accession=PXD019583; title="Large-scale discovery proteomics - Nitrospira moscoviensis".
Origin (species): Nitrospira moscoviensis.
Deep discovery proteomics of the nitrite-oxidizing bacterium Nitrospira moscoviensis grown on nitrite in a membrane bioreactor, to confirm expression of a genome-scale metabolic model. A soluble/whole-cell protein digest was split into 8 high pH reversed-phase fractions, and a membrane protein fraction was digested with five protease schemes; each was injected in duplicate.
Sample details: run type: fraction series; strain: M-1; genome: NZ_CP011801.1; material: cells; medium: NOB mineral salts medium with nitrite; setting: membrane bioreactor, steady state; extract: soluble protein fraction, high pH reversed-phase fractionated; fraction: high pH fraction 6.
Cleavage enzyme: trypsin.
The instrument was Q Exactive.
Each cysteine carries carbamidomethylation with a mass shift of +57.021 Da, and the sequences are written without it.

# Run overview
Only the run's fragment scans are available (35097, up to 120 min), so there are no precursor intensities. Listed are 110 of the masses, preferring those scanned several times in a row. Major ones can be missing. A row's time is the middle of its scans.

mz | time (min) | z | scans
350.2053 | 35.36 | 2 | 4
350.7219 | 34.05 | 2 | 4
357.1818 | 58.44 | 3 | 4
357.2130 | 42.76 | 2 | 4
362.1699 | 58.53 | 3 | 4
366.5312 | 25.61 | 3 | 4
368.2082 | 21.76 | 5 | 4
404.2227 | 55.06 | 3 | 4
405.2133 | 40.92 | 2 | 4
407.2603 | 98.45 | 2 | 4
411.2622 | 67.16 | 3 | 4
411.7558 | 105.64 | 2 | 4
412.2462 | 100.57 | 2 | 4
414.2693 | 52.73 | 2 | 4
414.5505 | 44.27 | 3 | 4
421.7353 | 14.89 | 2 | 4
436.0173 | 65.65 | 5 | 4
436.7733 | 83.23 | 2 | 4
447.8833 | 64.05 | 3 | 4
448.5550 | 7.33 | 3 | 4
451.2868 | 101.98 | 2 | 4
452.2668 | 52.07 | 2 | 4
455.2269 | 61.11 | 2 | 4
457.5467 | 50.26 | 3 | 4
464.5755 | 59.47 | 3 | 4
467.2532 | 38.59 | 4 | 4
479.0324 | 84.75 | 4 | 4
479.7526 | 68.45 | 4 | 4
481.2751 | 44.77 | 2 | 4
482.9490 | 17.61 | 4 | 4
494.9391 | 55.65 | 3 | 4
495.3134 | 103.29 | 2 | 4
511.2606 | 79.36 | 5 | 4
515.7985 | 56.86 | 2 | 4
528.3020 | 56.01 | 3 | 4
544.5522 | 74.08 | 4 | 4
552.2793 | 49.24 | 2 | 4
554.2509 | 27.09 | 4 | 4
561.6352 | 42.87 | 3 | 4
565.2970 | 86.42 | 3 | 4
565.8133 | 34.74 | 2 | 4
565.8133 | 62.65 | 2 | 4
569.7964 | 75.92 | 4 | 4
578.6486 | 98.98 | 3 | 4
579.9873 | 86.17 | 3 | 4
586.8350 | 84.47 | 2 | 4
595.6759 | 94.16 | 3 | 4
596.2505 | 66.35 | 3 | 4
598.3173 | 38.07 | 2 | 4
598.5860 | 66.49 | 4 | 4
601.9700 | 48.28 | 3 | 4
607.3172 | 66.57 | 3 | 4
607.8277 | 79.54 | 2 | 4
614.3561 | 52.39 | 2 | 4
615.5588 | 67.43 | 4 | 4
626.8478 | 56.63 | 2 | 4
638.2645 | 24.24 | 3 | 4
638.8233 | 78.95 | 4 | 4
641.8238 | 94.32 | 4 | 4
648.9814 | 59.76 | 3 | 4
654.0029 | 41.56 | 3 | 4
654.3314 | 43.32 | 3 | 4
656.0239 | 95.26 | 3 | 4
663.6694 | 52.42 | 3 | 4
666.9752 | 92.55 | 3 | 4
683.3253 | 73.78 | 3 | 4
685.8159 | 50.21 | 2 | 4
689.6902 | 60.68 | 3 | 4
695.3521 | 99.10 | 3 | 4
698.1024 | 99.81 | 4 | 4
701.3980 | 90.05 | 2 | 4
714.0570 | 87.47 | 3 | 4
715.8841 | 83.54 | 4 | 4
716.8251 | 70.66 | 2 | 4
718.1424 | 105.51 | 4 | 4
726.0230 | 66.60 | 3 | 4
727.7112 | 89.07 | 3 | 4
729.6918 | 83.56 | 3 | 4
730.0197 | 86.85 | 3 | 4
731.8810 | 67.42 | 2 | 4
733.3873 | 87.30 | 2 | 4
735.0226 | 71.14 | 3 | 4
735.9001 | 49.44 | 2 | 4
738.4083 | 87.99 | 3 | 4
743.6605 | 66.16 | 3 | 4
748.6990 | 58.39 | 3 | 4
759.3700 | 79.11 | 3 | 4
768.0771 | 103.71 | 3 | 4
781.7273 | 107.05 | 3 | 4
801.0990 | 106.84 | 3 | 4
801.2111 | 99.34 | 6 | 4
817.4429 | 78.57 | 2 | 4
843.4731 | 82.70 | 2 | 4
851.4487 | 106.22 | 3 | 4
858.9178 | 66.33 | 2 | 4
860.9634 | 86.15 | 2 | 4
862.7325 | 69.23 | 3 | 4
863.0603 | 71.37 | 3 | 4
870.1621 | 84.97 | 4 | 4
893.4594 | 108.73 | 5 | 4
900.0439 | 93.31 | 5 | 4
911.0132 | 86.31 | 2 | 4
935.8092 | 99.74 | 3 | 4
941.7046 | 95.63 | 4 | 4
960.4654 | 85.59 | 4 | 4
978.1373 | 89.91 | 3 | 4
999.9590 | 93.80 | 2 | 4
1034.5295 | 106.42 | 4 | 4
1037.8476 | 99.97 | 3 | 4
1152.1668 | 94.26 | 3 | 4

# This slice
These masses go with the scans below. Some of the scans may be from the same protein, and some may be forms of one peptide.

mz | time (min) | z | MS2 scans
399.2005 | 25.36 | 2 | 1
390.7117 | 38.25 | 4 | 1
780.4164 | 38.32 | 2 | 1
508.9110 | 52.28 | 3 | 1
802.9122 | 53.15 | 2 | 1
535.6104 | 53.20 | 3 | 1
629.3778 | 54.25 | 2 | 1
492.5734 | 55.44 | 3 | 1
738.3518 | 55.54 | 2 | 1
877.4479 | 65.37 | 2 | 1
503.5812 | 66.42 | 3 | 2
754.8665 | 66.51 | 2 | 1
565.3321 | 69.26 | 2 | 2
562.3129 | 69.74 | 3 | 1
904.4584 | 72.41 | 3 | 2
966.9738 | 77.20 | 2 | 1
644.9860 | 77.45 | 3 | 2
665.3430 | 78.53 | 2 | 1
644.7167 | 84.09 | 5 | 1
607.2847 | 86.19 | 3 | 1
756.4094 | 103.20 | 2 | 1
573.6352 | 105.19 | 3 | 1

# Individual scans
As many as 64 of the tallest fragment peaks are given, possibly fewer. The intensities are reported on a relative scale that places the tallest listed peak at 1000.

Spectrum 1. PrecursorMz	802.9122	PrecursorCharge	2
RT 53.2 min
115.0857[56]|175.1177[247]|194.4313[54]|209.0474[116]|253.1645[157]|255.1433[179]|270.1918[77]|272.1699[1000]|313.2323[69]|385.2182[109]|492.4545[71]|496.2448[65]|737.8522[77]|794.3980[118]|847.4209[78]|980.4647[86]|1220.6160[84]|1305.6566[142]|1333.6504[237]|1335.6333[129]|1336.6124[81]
Candidate sequences:
- LRDAGLTAFCVEPR, probability 0.90
From: Glutathionylspermidine synthase pre-ATP-grasp-like domain-containing protein (NITMOv2_4077, A0A0K2GHR0)
Peak assignments: 175.1177 (y1); 253.1645 (b2-NH3); 255.1433 (y2-NH3); 270.1918 (b2); 272.1699 (y2); 385.2182 (b3); 496.2448 (b5-NH3); 737.8522 (y13-NH3++); 794.3980 (prec-NH3++); 1220.6160 (y11); 1305.6566 (a12); 1333.6504 (b12); 1335.6333 (y12)

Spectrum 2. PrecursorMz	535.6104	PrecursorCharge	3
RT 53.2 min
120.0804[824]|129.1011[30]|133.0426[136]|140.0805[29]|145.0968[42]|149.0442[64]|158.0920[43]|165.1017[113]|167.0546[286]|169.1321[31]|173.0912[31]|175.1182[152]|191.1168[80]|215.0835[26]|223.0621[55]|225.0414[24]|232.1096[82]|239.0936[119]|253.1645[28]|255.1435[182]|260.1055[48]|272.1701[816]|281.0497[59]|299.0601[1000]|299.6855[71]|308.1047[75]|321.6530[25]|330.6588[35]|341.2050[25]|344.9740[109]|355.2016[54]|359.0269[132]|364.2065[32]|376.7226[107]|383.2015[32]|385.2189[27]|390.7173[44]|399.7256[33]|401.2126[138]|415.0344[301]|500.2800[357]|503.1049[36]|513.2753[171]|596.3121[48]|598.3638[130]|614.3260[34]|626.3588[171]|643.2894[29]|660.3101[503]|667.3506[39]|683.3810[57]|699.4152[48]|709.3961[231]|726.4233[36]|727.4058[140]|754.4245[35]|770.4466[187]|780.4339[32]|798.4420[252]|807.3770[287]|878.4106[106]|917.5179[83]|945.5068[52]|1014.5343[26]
The same neutral mass as scan 1, at another charge and at about the same time. The peaks in common include scan 1's b3, y1 and y2.
Candidate sequences:
- LRDAGLTAFCVEPR, probability 0.99
From: Glutathionylspermidine synthase pre-ATP-grasp-like domain-containing protein (NITMOv2_4077, A0A0K2GHR0)
Peak assignments: 120.0804 (Imm-F); 133.0426 (Imm-C(cam)); 145.0968 (int. TA-CO); 158.0920 (y1-NH3); 173.0912 (int. TA); 175.1182 (y1); 232.1096 (int. CV-CO); 253.1645 (b2-NH3); 255.1435 (y2-NH3); 260.1055 (int. CV); 272.1701 (y2); 308.1047 (int. FC); 321.6530 (y5-H2O++); 330.6588 (y5++); 355.2016 (b7-H2O++); 364.2065 (b7++); 383.2015 (y3-H2O); 385.2189 (b3); 390.7173 (b8-H2O++); 399.7256 (b8++); 401.2126 (y3); 500.2800 (y4); 513.2753 (b5); 598.3638 (a6); 626.3588 (b6); 643.2894 (y5-NH3); 660.3101 (y5); 699.4152 (a7); 709.3961 (b7-H2O); 727.4058 (b7); 770.4466 (a8); 780.4339 (b8-H2O); 798.4420 (b8); 807.3770 (y6); 878.4106 (y7); 917.5179 (a9); 945.5068 (b9)

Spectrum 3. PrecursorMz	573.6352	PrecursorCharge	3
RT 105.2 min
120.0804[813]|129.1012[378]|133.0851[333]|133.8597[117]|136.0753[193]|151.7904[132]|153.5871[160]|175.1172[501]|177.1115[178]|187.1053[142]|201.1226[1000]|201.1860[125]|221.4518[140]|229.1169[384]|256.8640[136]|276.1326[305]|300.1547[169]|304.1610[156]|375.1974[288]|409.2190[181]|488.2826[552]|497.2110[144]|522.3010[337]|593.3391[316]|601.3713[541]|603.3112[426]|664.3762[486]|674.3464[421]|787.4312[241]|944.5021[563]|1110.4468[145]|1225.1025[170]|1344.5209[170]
Candidate sequences:
- DLFQISVELADLAER, probability 0.99
From: Dihydrolipoamide acetyltransferase component of pyruvate dehydrogenase complex (aceF, A0A0K2GHK3)
Peak assignments: 120.0804 (Imm-F); 175.1172 (y1); 201.1226 (a2); 229.1169 (b2); 276.1326 (int. FQ); 300.1547 (int. LAD); 304.1610 (y2); 375.1974 (y3); 488.2826 (y4); 603.3112 (y5); 674.3464 (y6); 787.4312 (y7)

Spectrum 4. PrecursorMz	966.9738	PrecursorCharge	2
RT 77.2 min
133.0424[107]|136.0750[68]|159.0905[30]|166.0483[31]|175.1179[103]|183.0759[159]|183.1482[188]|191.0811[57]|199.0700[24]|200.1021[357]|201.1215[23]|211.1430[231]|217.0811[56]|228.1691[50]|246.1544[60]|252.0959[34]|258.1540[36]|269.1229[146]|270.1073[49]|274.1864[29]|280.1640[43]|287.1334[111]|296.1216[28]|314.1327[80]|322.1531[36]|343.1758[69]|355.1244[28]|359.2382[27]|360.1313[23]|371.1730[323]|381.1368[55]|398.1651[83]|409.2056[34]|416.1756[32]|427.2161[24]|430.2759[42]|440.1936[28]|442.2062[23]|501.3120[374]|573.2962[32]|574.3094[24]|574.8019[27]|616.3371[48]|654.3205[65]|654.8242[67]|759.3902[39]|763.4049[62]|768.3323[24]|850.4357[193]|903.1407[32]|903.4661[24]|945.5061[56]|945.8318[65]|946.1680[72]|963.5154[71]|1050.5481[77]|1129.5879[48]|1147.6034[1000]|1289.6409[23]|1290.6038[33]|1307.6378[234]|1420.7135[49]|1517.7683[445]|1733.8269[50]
Candidate sequences:
- AQSEPLCPSLSFDAALAR, probability 0.99
From: Glutathionylspermidine synthase pre-ATP-grasp-like domain-containing protein (NITMOv2_4077, A0A0K2GHR0)
Peak assignments: 133.0424 (Imm-C(cam)); 175.1179 (y1); 183.0759 (b2-NH3); 183.1482 (int. PL-CO); 199.0700 (int. SE-H2O); 200.1021 (b2); 201.1215 (int. SL); 211.1430 (int. PL); 217.0811 (int. SE); 246.1544 (y2); 269.1229 (b3-H2O); 270.1073 (b3-NH3); 287.1334 (b3); 296.1216 (int. SEP-H2O); 314.1327 (int. SEP); 359.2382 (y3); 371.1730 (int. PLC); 398.1651 (b4-H2O); 416.1756 (b4); 427.2161 (int. SEPL); 430.2759 (y4); 501.3120 (y5); 574.3094 (y11++); 616.3371 (y6); 654.3205 (y12++); 654.8242 (y12++ 13C); 759.3902 (y14++); 763.4049 (y7); 768.3323 (b7-H2O); 850.4357 (y8); 945.5061 (y9-H2O); 963.5154 (y9); 1050.5481 (y10); 1129.5879 (y11-H2O); 1147.6034 (y11); 1290.6038 (y12-NH3); 1307.6378 (y12); 1420.7135 (y13); 1517.7683 (y14)

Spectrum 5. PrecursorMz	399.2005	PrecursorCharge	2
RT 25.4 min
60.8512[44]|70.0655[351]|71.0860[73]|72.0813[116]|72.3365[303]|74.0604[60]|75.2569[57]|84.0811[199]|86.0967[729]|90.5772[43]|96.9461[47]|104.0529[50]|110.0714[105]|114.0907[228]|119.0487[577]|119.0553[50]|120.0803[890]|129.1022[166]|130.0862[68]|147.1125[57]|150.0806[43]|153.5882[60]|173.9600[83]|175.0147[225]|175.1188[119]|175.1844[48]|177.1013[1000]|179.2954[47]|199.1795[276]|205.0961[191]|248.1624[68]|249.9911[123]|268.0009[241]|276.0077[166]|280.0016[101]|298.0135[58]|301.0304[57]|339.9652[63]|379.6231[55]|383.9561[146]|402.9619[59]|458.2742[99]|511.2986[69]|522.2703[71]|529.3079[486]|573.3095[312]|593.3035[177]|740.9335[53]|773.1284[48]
Candidate sequences:
- GFASM(+15.99)LR, probability 0.90
From: Glutathionylspermidine synthase pre-ATP-grasp-like domain-containing protein (NITMOv2_4077, A0A0K2GHR0)
Peak assignments: 86.0967 (Imm-L/I); 104.0529 (Imm-M); 120.0803 (Imm-F); 175.1188 (y1); 177.1013 (a2); 205.0961 (b2); 458.2742 (y4-CH4SO); 522.2703 (y4); 529.3079 (y5-CH4SO); 593.3035 (y5)

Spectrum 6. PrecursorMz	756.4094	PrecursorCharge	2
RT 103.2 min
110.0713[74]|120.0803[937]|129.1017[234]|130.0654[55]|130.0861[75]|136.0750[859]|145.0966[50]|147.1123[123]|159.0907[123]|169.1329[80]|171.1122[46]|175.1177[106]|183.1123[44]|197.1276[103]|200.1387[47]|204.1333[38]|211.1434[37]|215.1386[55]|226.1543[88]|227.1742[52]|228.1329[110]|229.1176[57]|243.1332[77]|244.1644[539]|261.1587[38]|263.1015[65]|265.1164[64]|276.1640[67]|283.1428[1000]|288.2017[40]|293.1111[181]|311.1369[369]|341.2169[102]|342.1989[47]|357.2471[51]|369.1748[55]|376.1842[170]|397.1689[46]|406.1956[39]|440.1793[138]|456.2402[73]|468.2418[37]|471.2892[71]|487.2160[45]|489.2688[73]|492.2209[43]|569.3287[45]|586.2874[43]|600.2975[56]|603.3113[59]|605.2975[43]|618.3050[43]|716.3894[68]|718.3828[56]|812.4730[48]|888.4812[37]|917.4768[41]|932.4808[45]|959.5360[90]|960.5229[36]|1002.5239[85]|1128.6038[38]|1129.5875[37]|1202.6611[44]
Candidate sequences:
- FYELFDLLNIPK, probability 0.99
From: Glutathionylspermidine synthase pre-ATP-grasp-like domain-containing protein (NITMOv2_4077, A0A0K2GHR0)
Peak assignments: 120.0803 (Imm-F); 129.1017 (y1-H2O); 130.0861 (y1-NH3); 136.0750 (Imm-Y); 147.1123 (y1); 200.1387 (int. LN-CO); 211.1434 (int. IP); 215.1386 (int. EL-CO); 226.1543 (y2-H2O); 227.1742 (int. LL); 228.1329 (int. LN); 229.1176 (int. DL); 243.1332 (int. EL); 244.1644 (y2); 261.1587 (int. LF); 263.1015 (int. FD); 265.1164 (int. YE-CO); 283.1428 (a2); 293.1111 (int. YE); 311.1369 (b2); 341.2169 (int. LLN); 342.1989 (int. DLL); 357.2471 (y3); 376.1842 (int. LFD); 406.1956 (int. YEL); 440.1793 (b3); 456.2402 (int. DLLN); 471.2892 (y4); 489.2688 (int. LFDL)

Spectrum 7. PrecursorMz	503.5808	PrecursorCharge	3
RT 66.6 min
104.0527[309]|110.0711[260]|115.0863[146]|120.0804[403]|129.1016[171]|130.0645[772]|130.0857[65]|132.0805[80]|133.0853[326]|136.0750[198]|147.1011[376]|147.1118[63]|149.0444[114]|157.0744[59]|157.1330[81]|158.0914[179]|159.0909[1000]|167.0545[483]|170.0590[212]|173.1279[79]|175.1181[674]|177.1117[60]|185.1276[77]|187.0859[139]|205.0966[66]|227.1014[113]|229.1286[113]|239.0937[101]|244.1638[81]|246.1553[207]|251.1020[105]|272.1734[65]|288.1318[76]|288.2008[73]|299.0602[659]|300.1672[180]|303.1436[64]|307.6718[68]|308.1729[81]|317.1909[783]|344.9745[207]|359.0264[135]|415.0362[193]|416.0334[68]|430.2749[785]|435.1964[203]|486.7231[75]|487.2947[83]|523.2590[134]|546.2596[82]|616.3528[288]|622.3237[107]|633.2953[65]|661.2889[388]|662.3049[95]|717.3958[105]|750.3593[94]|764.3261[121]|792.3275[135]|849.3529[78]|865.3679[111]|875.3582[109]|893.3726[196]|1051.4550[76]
Candidate sequences:
- DYRPEMTWLAAR, probability 0.99
From: Glutathionylspermidine synthase pre-ATP-grasp-like domain-containing protein (NITMOv2_4077, A0A0K2GHR0)
Peak assignments: 104.0527 (Imm-M); 136.0750 (Imm-Y); 157.1330 (int. LA-CO); 158.0914 (y1-NH3); 159.0909 (Imm-W); 175.1181 (y1); 185.1276 (int. LA); 227.1014 (int. PE); 229.1286 (y2-NH3); 246.1553 (y2); 251.1020 (a2); 288.1318 (int. TW); 300.1672 (y3-NH3); 317.1909 (y3); 430.2749 (y4); 435.1964 (b3); 546.2596 (int. YRPE); 616.3528 (y5); 633.2953 (a5); 661.2889 (b5); 717.3958 (y6); 792.3275 (b6); 875.3582 (b7-H2O); 893.3726 (b7)

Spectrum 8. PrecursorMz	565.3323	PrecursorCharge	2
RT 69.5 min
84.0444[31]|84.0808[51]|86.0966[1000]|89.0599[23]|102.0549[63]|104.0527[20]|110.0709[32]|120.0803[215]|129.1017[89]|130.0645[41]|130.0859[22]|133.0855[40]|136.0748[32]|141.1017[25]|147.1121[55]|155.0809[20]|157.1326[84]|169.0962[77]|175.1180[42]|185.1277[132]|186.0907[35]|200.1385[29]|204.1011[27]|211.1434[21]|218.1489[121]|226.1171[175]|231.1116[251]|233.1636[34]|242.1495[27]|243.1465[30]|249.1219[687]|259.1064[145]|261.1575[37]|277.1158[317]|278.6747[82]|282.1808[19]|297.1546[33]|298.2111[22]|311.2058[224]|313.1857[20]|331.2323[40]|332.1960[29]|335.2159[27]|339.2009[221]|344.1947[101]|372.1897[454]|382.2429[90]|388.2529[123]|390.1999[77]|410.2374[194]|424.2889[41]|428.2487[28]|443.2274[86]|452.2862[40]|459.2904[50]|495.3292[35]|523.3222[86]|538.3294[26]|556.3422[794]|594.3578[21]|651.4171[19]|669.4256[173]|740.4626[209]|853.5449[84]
Candidate sequences:
- EFLALPAGIAK, probability 0.99
From: Plasmid stabilization system protein (NITMOv2_1736, A0A0K2GB09)
Peak assignments: 84.0444 (Imm-E-H2O); 84.0808 (Imm-K-NH3); 86.0966 (Imm-L/I); 102.0549 (a1); 120.0803 (Imm-F); 129.1017 (y1-H2O); 130.0859 (y1-NH3); 141.1017 (int. PA-CO); 147.1121 (y1); 157.1326 (int. LA-CO); 169.0962 (int. PA); 185.1277 (int. LA); 200.1385 (y2-H2O); 211.1434 (int. LP); 218.1489 (y2); 226.1171 (int. PAG); 233.1636 (int. FL-CO); 242.1495 (int. AGI); 249.1219 (a2); 259.1064 (b2-H2O); 261.1575 (int. FL); 277.1158 (b2); 278.6747 (y6++); 282.1808 (int. ALP); 298.2111 (int. LAL); 313.1857 (int. AGIA); 331.2323 (y3); 332.1960 (int. FLA); 335.2159 (y7++); 339.2009 (int. LPAG); 372.1897 (b3-H2O); 388.2529 (y4); 390.1999 (b3); 410.2374 (int. PAGIA); 443.2274 (b4-H2O); 459.2904 (y5); 556.3422 (y6); 669.4256 (y7); 740.4626 (y8); 853.5449 (y9)

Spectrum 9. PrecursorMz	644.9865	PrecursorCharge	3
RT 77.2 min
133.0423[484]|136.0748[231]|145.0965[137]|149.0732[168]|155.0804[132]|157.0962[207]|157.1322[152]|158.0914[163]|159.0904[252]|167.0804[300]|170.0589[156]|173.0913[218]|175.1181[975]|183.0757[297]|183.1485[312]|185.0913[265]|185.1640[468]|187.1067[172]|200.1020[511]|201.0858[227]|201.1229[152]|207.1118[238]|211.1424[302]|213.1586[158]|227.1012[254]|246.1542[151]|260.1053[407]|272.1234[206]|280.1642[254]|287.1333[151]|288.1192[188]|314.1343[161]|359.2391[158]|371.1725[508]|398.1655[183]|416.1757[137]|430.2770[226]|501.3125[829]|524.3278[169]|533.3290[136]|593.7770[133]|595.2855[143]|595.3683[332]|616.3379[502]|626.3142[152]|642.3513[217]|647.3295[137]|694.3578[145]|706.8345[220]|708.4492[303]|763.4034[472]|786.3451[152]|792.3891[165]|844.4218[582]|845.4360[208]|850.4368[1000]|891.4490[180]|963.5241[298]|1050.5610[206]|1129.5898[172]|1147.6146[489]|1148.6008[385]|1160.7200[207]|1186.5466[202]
Same neutral mass as scan 4, in a different charge state and at about the same time. The peaks in common include scan 4's y4, y5, y6, y7, y8, y9, y10 and y11.
Candidate sequences:
- AQSEPLCPSLSFDAALAR, probability 0.99
From: Glutathionylspermidine synthase pre-ATP-grasp-like domain-containing protein (NITMOv2_4077, A0A0K2GHR0)
Peak assignments: 133.0423 (Imm-C(cam)); 157.0962 (int. PS-CO); 158.0914 (y1-NH3); 167.0804 (int. PS-H2O); 175.1181 (y1); 183.0757 (b2-NH3); 183.1485 (int. PL-CO); 185.0913 (int. PS); 200.1020 (b2); 201.1229 (int. SL); 211.1424 (int. PL); 227.1012 (int. EP); 246.1542 (y2); 287.1333 (b3); 314.1343 (int. SEP); 359.2391 (y3); 371.1725 (int. PLC); 398.1655 (b4-H2O); 416.1757 (b4); 430.2770 (y4); 501.3125 (y5); 616.3379 (y6); 626.3142 (b6); 763.4034 (y7); 786.3451 (b7); 850.4368 (y8); 963.5241 (y9); 1050.5610 (y10); 1129.5898 (y11-H2O); 1147.6146 (y11)

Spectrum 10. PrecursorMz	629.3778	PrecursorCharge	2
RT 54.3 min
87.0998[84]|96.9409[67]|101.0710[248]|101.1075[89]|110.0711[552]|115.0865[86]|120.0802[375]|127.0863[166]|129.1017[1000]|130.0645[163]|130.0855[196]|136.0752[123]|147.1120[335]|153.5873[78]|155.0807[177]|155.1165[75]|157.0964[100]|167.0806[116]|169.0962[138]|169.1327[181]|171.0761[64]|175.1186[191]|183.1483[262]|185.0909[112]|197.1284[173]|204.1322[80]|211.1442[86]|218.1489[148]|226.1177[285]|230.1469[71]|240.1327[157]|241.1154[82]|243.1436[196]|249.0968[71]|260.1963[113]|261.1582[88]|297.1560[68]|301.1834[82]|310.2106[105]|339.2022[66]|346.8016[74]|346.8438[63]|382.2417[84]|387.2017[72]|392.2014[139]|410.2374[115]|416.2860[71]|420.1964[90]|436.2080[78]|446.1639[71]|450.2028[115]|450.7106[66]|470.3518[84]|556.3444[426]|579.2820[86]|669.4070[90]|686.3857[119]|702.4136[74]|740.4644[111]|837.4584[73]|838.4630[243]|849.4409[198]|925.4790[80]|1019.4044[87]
Relative to scan 8, this peptide measures about 128.09 Da heavier. The peaks in common include that scan's y1, y2, y6 and y8.
Candidate sequences:
- KEFLALPAGIAK, probability 0.90
From: Plasmid stabilization system protein (NITMOv2_1736, A0A0K2GB09)
Peak assignments: 101.1075 (a1); 120.0802 (Imm-F); 129.1017 (y1-H2O); 130.0855 (y1-NH3); 147.1120 (y1); 218.1489 (y2); 226.1177 (int. PAG); 230.1469 (a2); 240.1327 (b2-H2O); 241.1154 (b2-NH3); 339.2022 (int. LPAG); 387.2017 (b3-H2O); 410.2374 (int. PAGIA); 556.3444 (y6); 702.4136 (b6); 740.4644 (y8)

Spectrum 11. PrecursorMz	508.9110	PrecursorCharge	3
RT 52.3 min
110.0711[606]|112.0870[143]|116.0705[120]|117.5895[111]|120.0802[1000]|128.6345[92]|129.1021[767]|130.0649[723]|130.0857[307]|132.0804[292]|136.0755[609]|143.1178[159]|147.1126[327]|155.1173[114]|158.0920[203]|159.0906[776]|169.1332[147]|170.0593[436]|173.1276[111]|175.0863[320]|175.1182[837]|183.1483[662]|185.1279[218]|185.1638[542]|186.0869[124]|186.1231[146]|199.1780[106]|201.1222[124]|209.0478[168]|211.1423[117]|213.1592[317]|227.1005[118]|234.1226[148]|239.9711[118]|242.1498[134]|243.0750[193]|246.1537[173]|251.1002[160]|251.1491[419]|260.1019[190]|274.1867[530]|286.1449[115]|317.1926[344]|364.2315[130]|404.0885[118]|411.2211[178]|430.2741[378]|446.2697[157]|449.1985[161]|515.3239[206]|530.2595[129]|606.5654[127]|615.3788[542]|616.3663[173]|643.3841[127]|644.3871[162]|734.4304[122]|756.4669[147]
Against scan 7, the neutral mass is about 15.99 Da heavier. The peaks in common include that scan's y1, y2, y3, y4 and y5.
Candidate sequences:
- DYRPEM(+15.99)TWLAAR, probability 0.90
From: Glutathionylspermidine synthase pre-ATP-grasp-like domain-containing protein (NITMOv2_4077, A0A0K2GHR0)
Peak assignments: 112.0870 (Imm-R-NH3); 136.0755 (Imm-Y); 158.0920 (y1-NH3); 159.0906 (Imm-W); 175.1182 (y1); 246.1537 (y2); 251.1002 (a2); 317.1926 (y3); 430.2741 (y4); 616.3663 (y5)

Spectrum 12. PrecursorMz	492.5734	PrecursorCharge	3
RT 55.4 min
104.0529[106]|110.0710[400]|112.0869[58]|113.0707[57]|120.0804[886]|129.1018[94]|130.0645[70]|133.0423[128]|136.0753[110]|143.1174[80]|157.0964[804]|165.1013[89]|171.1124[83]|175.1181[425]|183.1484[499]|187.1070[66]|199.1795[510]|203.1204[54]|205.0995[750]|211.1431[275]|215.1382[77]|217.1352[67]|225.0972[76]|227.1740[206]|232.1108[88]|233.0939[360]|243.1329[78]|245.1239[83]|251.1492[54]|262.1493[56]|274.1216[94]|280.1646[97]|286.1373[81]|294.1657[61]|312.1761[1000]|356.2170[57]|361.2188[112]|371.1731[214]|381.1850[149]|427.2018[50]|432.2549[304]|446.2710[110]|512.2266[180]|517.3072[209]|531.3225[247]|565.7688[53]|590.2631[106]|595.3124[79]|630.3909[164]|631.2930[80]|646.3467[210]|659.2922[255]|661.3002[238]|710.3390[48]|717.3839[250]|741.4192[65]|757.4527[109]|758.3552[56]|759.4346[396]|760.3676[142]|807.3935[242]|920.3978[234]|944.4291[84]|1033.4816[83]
Candidate sequences:
- TMLPLCVAYDHR, probability 0.99
From: Dihydrolipoamide acetyltransferase component of pyruvate dehydrogenase complex (aceF, A0A0K2GHK3)
Peak assignments: 104.0529 (Imm-M); 110.0710 (Imm-H); 112.0869 (Imm-R-NH3); 133.0423 (Imm-C(cam)); 136.0753 (Imm-Y); 175.1181 (y1); 205.0995 (a2); 233.0939 (b2); 294.1657 (y2-H2O); 312.1761 (y2); 371.1731 (int. PLC); 427.2018 (y3); 565.7688 (y9++); 590.2631 (y4); 661.3002 (y5); 760.3676 (y6); 920.3978 (y7); 1033.4816 (y8)
Probable second peptide in the scan: HSGVMFVADVAVSR, 3+, precursor 492.25. Ions: 225.0972 (b2); 262.1493 (y2); 361.2188 (y3); 381.1850 (b4); 432.2549 (y4); 512.2266 (b5); 531.3225 (y5); 646.3467 (y6); 659.2922 (b6); 717.3839 (y7); 758.3552 (b7); 944.4291 (b9)

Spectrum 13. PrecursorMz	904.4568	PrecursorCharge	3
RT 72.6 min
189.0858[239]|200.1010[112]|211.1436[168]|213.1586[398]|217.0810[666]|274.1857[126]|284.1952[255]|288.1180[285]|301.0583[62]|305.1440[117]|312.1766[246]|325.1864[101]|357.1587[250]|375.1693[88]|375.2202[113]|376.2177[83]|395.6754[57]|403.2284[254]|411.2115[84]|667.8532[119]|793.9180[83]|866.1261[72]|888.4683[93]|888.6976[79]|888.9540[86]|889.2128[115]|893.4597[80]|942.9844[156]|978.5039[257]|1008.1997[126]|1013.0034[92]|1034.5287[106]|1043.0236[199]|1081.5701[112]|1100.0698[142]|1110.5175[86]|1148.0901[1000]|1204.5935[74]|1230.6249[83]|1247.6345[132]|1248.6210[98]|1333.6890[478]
Candidate sequences:
- SEAQPIEAVFRPHCTVSVLADEVR via the M+1 peak, probability 0.90
From: Tetraacyldisaccharide 4'-kinase (lpxK, A0A0K2GG44)
Peak assignments: 189.0858 (a2); 200.1010 (int. AQ); 211.1436 (int. PI); 213.1586 (int. VL); 217.0810 (b2); 274.1857 (y2); 284.1952 (int. VLA); 288.1180 (b3); 403.2284 (y3); 888.4683 (y8); 893.4597 (y15++); 942.9844 (y16++); 978.5039 (y17++); 1043.0236 (y18++); 1148.0901 (y20++); 1247.6345 (y22++); 1248.6210 (y11)

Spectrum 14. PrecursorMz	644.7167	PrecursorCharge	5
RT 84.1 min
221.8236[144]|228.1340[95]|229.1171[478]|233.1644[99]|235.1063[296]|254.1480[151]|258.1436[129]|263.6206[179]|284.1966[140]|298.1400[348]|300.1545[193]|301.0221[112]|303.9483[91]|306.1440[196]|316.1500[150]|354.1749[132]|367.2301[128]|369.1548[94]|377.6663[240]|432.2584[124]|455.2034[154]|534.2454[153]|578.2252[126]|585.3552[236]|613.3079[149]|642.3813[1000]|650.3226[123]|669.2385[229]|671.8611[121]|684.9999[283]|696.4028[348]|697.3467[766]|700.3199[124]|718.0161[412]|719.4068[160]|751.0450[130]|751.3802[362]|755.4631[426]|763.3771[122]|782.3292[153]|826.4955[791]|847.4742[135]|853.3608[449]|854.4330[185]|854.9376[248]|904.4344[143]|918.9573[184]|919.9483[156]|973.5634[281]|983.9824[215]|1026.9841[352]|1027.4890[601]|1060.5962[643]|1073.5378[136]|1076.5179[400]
Candidate sequences:
- GEHQGCIAIVVSEEAKDYRPEMTWLAAR via the M+3 peak, probability 0.90
From: Glutathionylspermidine synthase pre-ATP-grasp-like domain-containing protein (NITMOv2_4077, A0A0K2GHR0)
Peak assignments: 284.1966 (int. AIV); 298.1400 (int. VSE-H2O); 316.1500 (int. VSE); 669.2385 (b6); 684.9999 (y17+++); 697.3467 (y11++); 718.0161 (y18+++); 751.0450 (y19+++); 751.3802 (y19+++ 13C); 782.3292 (b7); 853.3608 (b8); 854.4330 (y14++); 854.9376 (y14++ 13C); 918.9573 (y15++); 1026.9841 (y17++); 1027.4890 (y17++ 13C); 1076.5179 (y18++)

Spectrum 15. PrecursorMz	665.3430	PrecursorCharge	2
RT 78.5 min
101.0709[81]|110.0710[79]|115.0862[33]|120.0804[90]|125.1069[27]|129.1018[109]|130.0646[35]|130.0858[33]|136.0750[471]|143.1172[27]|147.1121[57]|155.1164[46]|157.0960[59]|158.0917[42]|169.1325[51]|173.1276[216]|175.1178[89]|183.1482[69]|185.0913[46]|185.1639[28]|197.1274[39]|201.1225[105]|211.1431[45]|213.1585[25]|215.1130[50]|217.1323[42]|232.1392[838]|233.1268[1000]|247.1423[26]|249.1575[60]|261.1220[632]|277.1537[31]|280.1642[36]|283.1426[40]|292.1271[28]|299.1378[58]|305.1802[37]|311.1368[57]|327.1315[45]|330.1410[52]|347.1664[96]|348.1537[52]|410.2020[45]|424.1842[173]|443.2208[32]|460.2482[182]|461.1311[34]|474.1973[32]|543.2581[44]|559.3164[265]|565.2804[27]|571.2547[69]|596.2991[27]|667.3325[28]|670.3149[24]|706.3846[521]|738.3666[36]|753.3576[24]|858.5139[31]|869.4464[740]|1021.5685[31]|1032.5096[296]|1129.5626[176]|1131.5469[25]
Candidate sequences:
- LSPYYFVLDGR, probability 0.99
From: Glutathionylspermidine synthase pre-ATP-grasp-like domain-containing protein (NITMOv2_4077, A0A0K2GHR0)
Peak assignments: 120.0804 (Imm-F); 136.0750 (Imm-Y); 157.0960 (int. SP-CO); 158.0917 (y1-NH3); 173.1276 (a2); 175.1178 (y1); 185.0913 (int. SP); 185.1639 (int. VL-CO); 201.1225 (b2); 213.1585 (int. VL); 215.1130 (y2-NH3); 232.1392 (y2); 233.1268 (int. PY-CO); 247.1423 (int. FV); 261.1220 (int. PY); 280.1642 (y5++); 283.1426 (int. YF-CO); 299.1378 (int. YY-CO); 311.1368 (int. YF); 327.1315 (int. YY); 330.1410 (y3-NH3); 347.1664 (y3); 348.1537 (int. SPY); 410.2020 (int. YFV); 424.1842 (int. PYY); 460.2482 (y4); 474.1973 (int. YYF); 559.3164 (y5); 565.2804 (y9++); 571.2547 (int. PYYF); 706.3846 (y6); 753.3576 (b6-H2O); 869.4464 (y7); 1032.5096 (y8); 1129.5626 (y9)

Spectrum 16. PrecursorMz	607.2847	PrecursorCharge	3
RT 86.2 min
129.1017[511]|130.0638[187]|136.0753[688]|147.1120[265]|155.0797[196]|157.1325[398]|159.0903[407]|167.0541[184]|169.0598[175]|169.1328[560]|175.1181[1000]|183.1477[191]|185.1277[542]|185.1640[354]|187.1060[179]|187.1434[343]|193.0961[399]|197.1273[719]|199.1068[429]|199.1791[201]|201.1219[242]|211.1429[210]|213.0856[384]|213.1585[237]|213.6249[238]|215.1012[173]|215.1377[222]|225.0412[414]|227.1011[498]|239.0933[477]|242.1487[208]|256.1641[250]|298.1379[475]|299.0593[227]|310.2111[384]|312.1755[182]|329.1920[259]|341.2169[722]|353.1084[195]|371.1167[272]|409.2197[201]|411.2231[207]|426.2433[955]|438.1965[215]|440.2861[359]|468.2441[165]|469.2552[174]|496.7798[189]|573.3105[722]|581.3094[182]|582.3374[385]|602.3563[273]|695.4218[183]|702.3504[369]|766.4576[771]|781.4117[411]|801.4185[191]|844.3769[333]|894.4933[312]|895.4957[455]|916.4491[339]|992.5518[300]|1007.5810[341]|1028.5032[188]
Candidate sequences: no reliable match
Seems to contain ions of: VIQVIGPVVDVEFPPGR, 3+, precursor 607.68. Ions: 175.1181 (y1); 213.1585 (b2); 329.1920 (y3); 341.2169 (b3); 426.2433 (y4); 440.2861 (b4); 573.3105 (y5); 916.4491 (y8)

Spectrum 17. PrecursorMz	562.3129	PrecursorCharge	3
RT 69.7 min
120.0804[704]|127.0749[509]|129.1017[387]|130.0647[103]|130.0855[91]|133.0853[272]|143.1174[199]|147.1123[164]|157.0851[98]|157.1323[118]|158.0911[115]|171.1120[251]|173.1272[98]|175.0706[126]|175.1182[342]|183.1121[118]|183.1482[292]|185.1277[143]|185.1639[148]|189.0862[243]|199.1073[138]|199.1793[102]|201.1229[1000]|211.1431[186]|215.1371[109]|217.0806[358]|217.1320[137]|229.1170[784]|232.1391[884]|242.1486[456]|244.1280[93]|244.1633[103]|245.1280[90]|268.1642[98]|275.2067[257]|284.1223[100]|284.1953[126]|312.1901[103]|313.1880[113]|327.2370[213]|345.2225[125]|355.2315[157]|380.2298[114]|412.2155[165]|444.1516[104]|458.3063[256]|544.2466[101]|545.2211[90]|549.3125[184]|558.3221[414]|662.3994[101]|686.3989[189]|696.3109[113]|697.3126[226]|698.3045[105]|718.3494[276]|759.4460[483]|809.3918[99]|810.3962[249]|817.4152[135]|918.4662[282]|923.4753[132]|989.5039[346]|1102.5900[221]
Candidate sequences:
- VELAGILATVCPADKK, probability 0.99
From: Glutathionylspermidine synthase pre-ATP-grasp-like domain-containing protein (NITMOv2_4077, A0A0K2GHR0)
Peak assignments: 129.1017 (y1-H2O); 130.0855 (y1-NH3); 147.1123 (y1); 201.1229 (a2); 229.1170 (b2); 242.1486 (int. LAG); 275.2067 (y2); 284.1223 (int. PAD); 284.1953 (int. GIL); 355.2315 (int. LAGI); 412.2155 (int. PADK); 444.1516 (int. CPAD); 558.3221 (y5); 718.3494 (y6); 817.4152 (y7); 918.4662 (y8); 989.5039 (y9); 1102.5900 (y10)

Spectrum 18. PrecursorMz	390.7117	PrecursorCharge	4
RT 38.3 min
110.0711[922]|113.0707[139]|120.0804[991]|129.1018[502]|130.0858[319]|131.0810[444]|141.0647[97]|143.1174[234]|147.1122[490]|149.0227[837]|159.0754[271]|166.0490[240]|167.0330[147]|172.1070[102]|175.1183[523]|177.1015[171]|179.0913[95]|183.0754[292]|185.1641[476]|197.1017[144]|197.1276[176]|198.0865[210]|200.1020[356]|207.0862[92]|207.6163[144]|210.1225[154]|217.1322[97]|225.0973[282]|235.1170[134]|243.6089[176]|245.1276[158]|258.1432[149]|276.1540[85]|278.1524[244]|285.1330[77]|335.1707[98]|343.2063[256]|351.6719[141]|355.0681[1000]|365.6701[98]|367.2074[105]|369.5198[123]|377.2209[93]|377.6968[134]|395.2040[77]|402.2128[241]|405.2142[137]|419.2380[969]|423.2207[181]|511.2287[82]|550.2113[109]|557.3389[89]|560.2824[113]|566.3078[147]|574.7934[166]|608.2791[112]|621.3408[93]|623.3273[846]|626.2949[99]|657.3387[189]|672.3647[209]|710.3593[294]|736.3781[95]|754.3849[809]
Candidate sequences:
- AQLVGLSHPPHFEK, probability 0.99
From: Anthranilate phosphoribosyltransferase (trpD, A0A0K2G7C8)
Peak assignments: 110.0711 (Imm-H); 120.0804 (Imm-F); 129.1018 (y1-H2O); 130.0858 (y1-NH3); 147.1122 (y1); 172.1070 (a2); 183.0754 (b2-NH3); 200.1020 (b2); 258.1432 (y2-H2O); 276.1540 (y2); 377.6968 (y6++); 395.2040 (int. GLSH); 405.2142 (y3-H2O); 423.2207 (y3); 511.2287 (int. PHFE); 560.2824 (y4); 574.7934 (y10++); 608.2791 (int. PPHFE); 657.3387 (y5); 736.3781 (y6-H2O); 754.3849 (y6)
Probable second peptide in the scan: ASGFPFR, 2+, precursor 391.20. Ions: 159.0754 (b2); 175.1183 (y1); 419.2380 (y3); 566.3078 (y4); 623.3273 (y5); 710.3593 (y6)

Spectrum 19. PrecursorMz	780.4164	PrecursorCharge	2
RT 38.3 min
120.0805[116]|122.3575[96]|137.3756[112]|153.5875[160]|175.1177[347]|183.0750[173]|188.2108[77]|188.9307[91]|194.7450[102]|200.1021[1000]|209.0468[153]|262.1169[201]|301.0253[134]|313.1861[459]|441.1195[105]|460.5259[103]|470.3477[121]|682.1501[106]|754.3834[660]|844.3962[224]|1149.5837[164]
Candidate sequences:
- AQLVGLSHPPHFEK, probability 0.60
From: Anthranilate phosphoribosyltransferase (trpD, A0A0K2G7C8), if the peptide is right
Peak assignments: 120.0805 (Imm-F); 183.0750 (b2-NH3); 200.1021 (b2); 313.1861 (b3); 754.3834 (y6)

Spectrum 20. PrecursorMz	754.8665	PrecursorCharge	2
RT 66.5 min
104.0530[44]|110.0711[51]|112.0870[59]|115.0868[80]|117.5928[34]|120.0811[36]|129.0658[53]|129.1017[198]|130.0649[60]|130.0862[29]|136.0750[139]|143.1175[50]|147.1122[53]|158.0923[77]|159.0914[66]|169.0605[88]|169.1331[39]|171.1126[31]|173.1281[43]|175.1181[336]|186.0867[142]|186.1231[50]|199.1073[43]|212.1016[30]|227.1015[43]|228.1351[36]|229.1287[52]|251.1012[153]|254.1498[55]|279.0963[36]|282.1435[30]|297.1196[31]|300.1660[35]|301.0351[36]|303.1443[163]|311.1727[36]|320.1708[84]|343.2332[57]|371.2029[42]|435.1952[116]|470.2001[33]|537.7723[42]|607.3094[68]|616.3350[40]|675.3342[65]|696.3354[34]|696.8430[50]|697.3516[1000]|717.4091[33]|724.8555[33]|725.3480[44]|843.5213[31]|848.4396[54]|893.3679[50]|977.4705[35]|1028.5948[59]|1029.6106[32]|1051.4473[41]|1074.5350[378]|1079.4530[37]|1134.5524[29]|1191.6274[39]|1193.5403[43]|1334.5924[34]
The same neutral mass as scan 7, in a different charge state and at about the same time. The peaks in common include that scan's b3, b7, y1 and y6.
Candidate sequences:
- DYRPEMTWLAAR, probability 0.99
From: Glutathionylspermidine synthase pre-ATP-grasp-like domain-containing protein (NITMOv2_4077, A0A0K2GHR0)
Peak assignments: 104.0530 (Imm-M); 112.0870 (Imm-R-NH3); 136.0750 (Imm-Y); 158.0923 (y1-NH3); 159.0914 (Imm-W); 175.1181 (y1); 199.1073 (int. PE-CO); 227.1015 (int. PE); 229.1287 (y2-NH3); 251.1012 (a2); 279.0963 (b2); 300.1660 (y3-NH3); 320.1708 (int. YR); 371.2029 (int. WLA); 435.1952 (b3); 537.7723 (y9++); 607.3094 (y10-NH3++); 697.3516 (y11++); 717.4091 (y6); 848.4396 (y7); 893.3679 (b7); 977.4705 (y8); 1074.5350 (y9); 1079.4530 (b8)

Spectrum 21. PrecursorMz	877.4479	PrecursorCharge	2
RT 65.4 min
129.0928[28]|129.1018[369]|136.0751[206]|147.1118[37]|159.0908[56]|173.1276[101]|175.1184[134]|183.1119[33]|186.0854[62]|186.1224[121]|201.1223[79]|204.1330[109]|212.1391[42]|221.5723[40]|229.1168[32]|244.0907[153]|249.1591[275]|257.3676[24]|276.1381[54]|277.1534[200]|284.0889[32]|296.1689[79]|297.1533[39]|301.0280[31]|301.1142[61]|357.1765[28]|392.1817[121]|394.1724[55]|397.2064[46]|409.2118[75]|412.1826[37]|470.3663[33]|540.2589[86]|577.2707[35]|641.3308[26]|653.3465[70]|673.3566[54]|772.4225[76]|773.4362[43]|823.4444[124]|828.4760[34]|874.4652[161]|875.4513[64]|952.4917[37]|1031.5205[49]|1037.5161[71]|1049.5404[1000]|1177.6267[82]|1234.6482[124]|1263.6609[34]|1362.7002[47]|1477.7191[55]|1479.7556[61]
Candidate sequences:
- YLDQGKPEGLIMFSR, probability 0.99
From: Glutathionylspermidine synthase pre-ATP-grasp-like domain-containing protein (NITMOv2_4077, A0A0K2GHR0)
Peak assignments: 136.0751 (Imm-Y); 175.1184 (y1); 186.0854 (int. QG); 186.1224 (int. GK); 201.1223 (int. LD-CO); 229.1168 (int. LD); 244.0907 (int. DQ); 249.1591 (a2); 277.1534 (b2); 301.1142 (int. DQG); 357.1765 (int. LDQ); 392.1817 (b3); 397.2064 (int. PEGL); 409.2118 (y3); 540.2589 (y4); 577.2707 (b5); 641.3308 (int. PEGLIM); 653.3465 (y5); 673.3566 (b12++); 823.4444 (y7); 952.4917 (y8); 1031.5205 (y9-H2O); 1049.5404 (y9); 1177.6267 (y10); 1234.6482 (y11); 1362.7002 (y12); 1477.7191 (y13)

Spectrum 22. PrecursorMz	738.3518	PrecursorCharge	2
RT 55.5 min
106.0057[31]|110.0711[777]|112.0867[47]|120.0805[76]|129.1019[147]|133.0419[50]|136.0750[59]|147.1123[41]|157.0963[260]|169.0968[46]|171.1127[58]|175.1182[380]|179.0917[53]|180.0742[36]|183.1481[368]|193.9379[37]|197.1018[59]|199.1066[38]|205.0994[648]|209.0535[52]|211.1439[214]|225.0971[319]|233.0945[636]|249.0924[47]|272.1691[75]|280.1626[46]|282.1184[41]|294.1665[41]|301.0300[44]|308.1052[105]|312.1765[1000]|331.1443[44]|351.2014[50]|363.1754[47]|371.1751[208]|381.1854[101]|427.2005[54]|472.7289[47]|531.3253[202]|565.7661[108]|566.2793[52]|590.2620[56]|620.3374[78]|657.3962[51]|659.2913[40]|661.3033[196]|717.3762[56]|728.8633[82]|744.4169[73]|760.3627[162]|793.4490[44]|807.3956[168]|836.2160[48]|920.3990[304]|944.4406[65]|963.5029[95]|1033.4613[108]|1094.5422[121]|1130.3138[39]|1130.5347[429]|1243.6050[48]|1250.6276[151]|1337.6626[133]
Same neutral mass as scan 12, at another charge and at about the same time. Recurring here: that scan's y1, y2, y3, y4, y5, y6, y7 and y9++.
Candidate sequences:
- TMLPLCVAYDHR, probability 0.90
From: Dihydrolipoamide acetyltransferase component of pyruvate dehydrogenase complex (aceF, A0A0K2GHK3)
Peak assignments: 110.0711 (Imm-H); 112.0867 (Imm-R-NH3); 133.0419 (Imm-C(cam)); 136.0750 (Imm-Y); 171.1127 (int. VA); 175.1182 (y1); 183.1481 (int. LP-CO); 205.0994 (a2); 211.1439 (int. LP); 233.0945 (b2); 294.1665 (y2-H2O); 312.1765 (y2); 331.1443 (int. CVA); 371.1751 (int. PLC); 427.2005 (y3); 565.7661 (y9++); 590.2620 (y4); 661.3033 (y5); 760.3627 (y6); 920.3990 (y7); 1130.5347 (y9); 1243.6050 (y10)
Probable second peptide in the scan: HSGVMFVADVAVSR, 2+, precursor 737.87. Ions: 225.0971 (b2); 282.1184 (b3); 381.1854 (b4); 531.3253 (y5); 659.2913 (b6)

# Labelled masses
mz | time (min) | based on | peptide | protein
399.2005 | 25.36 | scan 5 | GFASM(+15.99)LR | Glutathionylspermidine synthase pre-ATP-grasp-like domain-containing protein (A0A0K2GHR0)
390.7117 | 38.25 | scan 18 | AQLVGLSHPPHFEK | trpD
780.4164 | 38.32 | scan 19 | AQLVGLSHPPHFEK (uncertain) | trpD, if the peptide is right
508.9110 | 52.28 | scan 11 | DYRPEM(+15.99)TWLAAR | Glutathionylspermidine synthase pre-ATP-grasp-like domain-containing protein (A0A0K2GHR0)
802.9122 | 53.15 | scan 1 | LRDAGLTAFCVEPR | Glutathionylspermidine synthase pre-ATP-grasp-like domain-containing protein (A0A0K2GHR0)
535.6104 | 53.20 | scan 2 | LRDAGLTAFCVEPR | Glutathionylspermidine synthase pre-ATP-grasp-like domain-containing protein (A0A0K2GHR0)
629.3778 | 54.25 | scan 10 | KEFLALPAGIAK | Plasmid stabilization system protein (A0A0K2GB09)
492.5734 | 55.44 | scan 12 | TMLPLCVAYDHR | aceF
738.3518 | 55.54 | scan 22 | TMLPLCVAYDHR | aceF
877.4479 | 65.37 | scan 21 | YLDQGKPEGLIMFSR | Glutathionylspermidine synthase pre-ATP-grasp-like domain-containing protein (A0A0K2GHR0)
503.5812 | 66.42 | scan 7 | DYRPEMTWLAAR | Glutathionylspermidine synthase pre-ATP-grasp-like domain-containing protein (A0A0K2GHR0)
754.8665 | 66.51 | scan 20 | DYRPEMTWLAAR | Glutathionylspermidine synthase pre-ATP-grasp-like domain-containing protein (A0A0K2GHR0)
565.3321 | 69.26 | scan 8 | EFLALPAGIAK | Plasmid stabilization system protein (A0A0K2GB09)
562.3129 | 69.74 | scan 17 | VELAGILATVCPADKK | Glutathionylspermidine synthase pre-ATP-grasp-like domain-containing protein (A0A0K2GHR0)
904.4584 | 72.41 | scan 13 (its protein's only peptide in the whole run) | SEAQPIEAVFRPHCTVSVLADEVR via the M+1 peak | lpxK (rests on one peptide)
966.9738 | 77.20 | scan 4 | AQSEPLCPSLSFDAALAR | Glutathionylspermidine synthase pre-ATP-grasp-like domain-containing protein (A0A0K2GHR0)
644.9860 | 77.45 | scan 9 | AQSEPLCPSLSFDAALAR | Glutathionylspermidine synthase pre-ATP-grasp-like domain-containing protein (A0A0K2GHR0)
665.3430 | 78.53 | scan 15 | LSPYYFVLDGR | Glutathionylspermidine synthase pre-ATP-grasp-like domain-containing protein (A0A0K2GHR0)
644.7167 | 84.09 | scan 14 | GEHQGCIAIVVSEEAKDYRPEMTWLAAR via the M+3 peak | Glutathionylspermidine synthase pre-ATP-grasp-like domain-containing protein (A0A0K2GHR0)
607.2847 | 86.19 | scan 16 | not assigned | -
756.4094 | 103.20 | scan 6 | FYELFDLLNIPK | Glutathionylspermidine synthase pre-ATP-grasp-like domain-containing protein (A0A0K2GHR0)
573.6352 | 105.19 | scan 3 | DLFQISVELADLAER | aceF

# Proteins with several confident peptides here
- Scans 1, 2, 4, 5, 6, 7, 9, 11, 14, 15, 17, 20 and 21: 9 peptides of Glutathionylspermidine synthase pre-ATP-grasp-like domain-containing protein (NITMOv2_4077, A0A0K2GHR0). These scans cover residues 2-19, 101-115, 183-189, 193-234, 260-271 and 447-473 of its 491 residues.
- Scans 3, 12 and 22: 2 peptides of Dihydrolipoamide acetyltransferase component of pyruvate dehydrogenase complex (aceF, A0A0K2GHK3). These scans cover residues 329-343 and 404-415 of its 443 residues.
- Scans 8 and 10: 2 peptides of Plasmid stabilization system protein (NITMOv2_1736, A0A0K2GB09). These scans cover residues 13-24 of its 84 residues.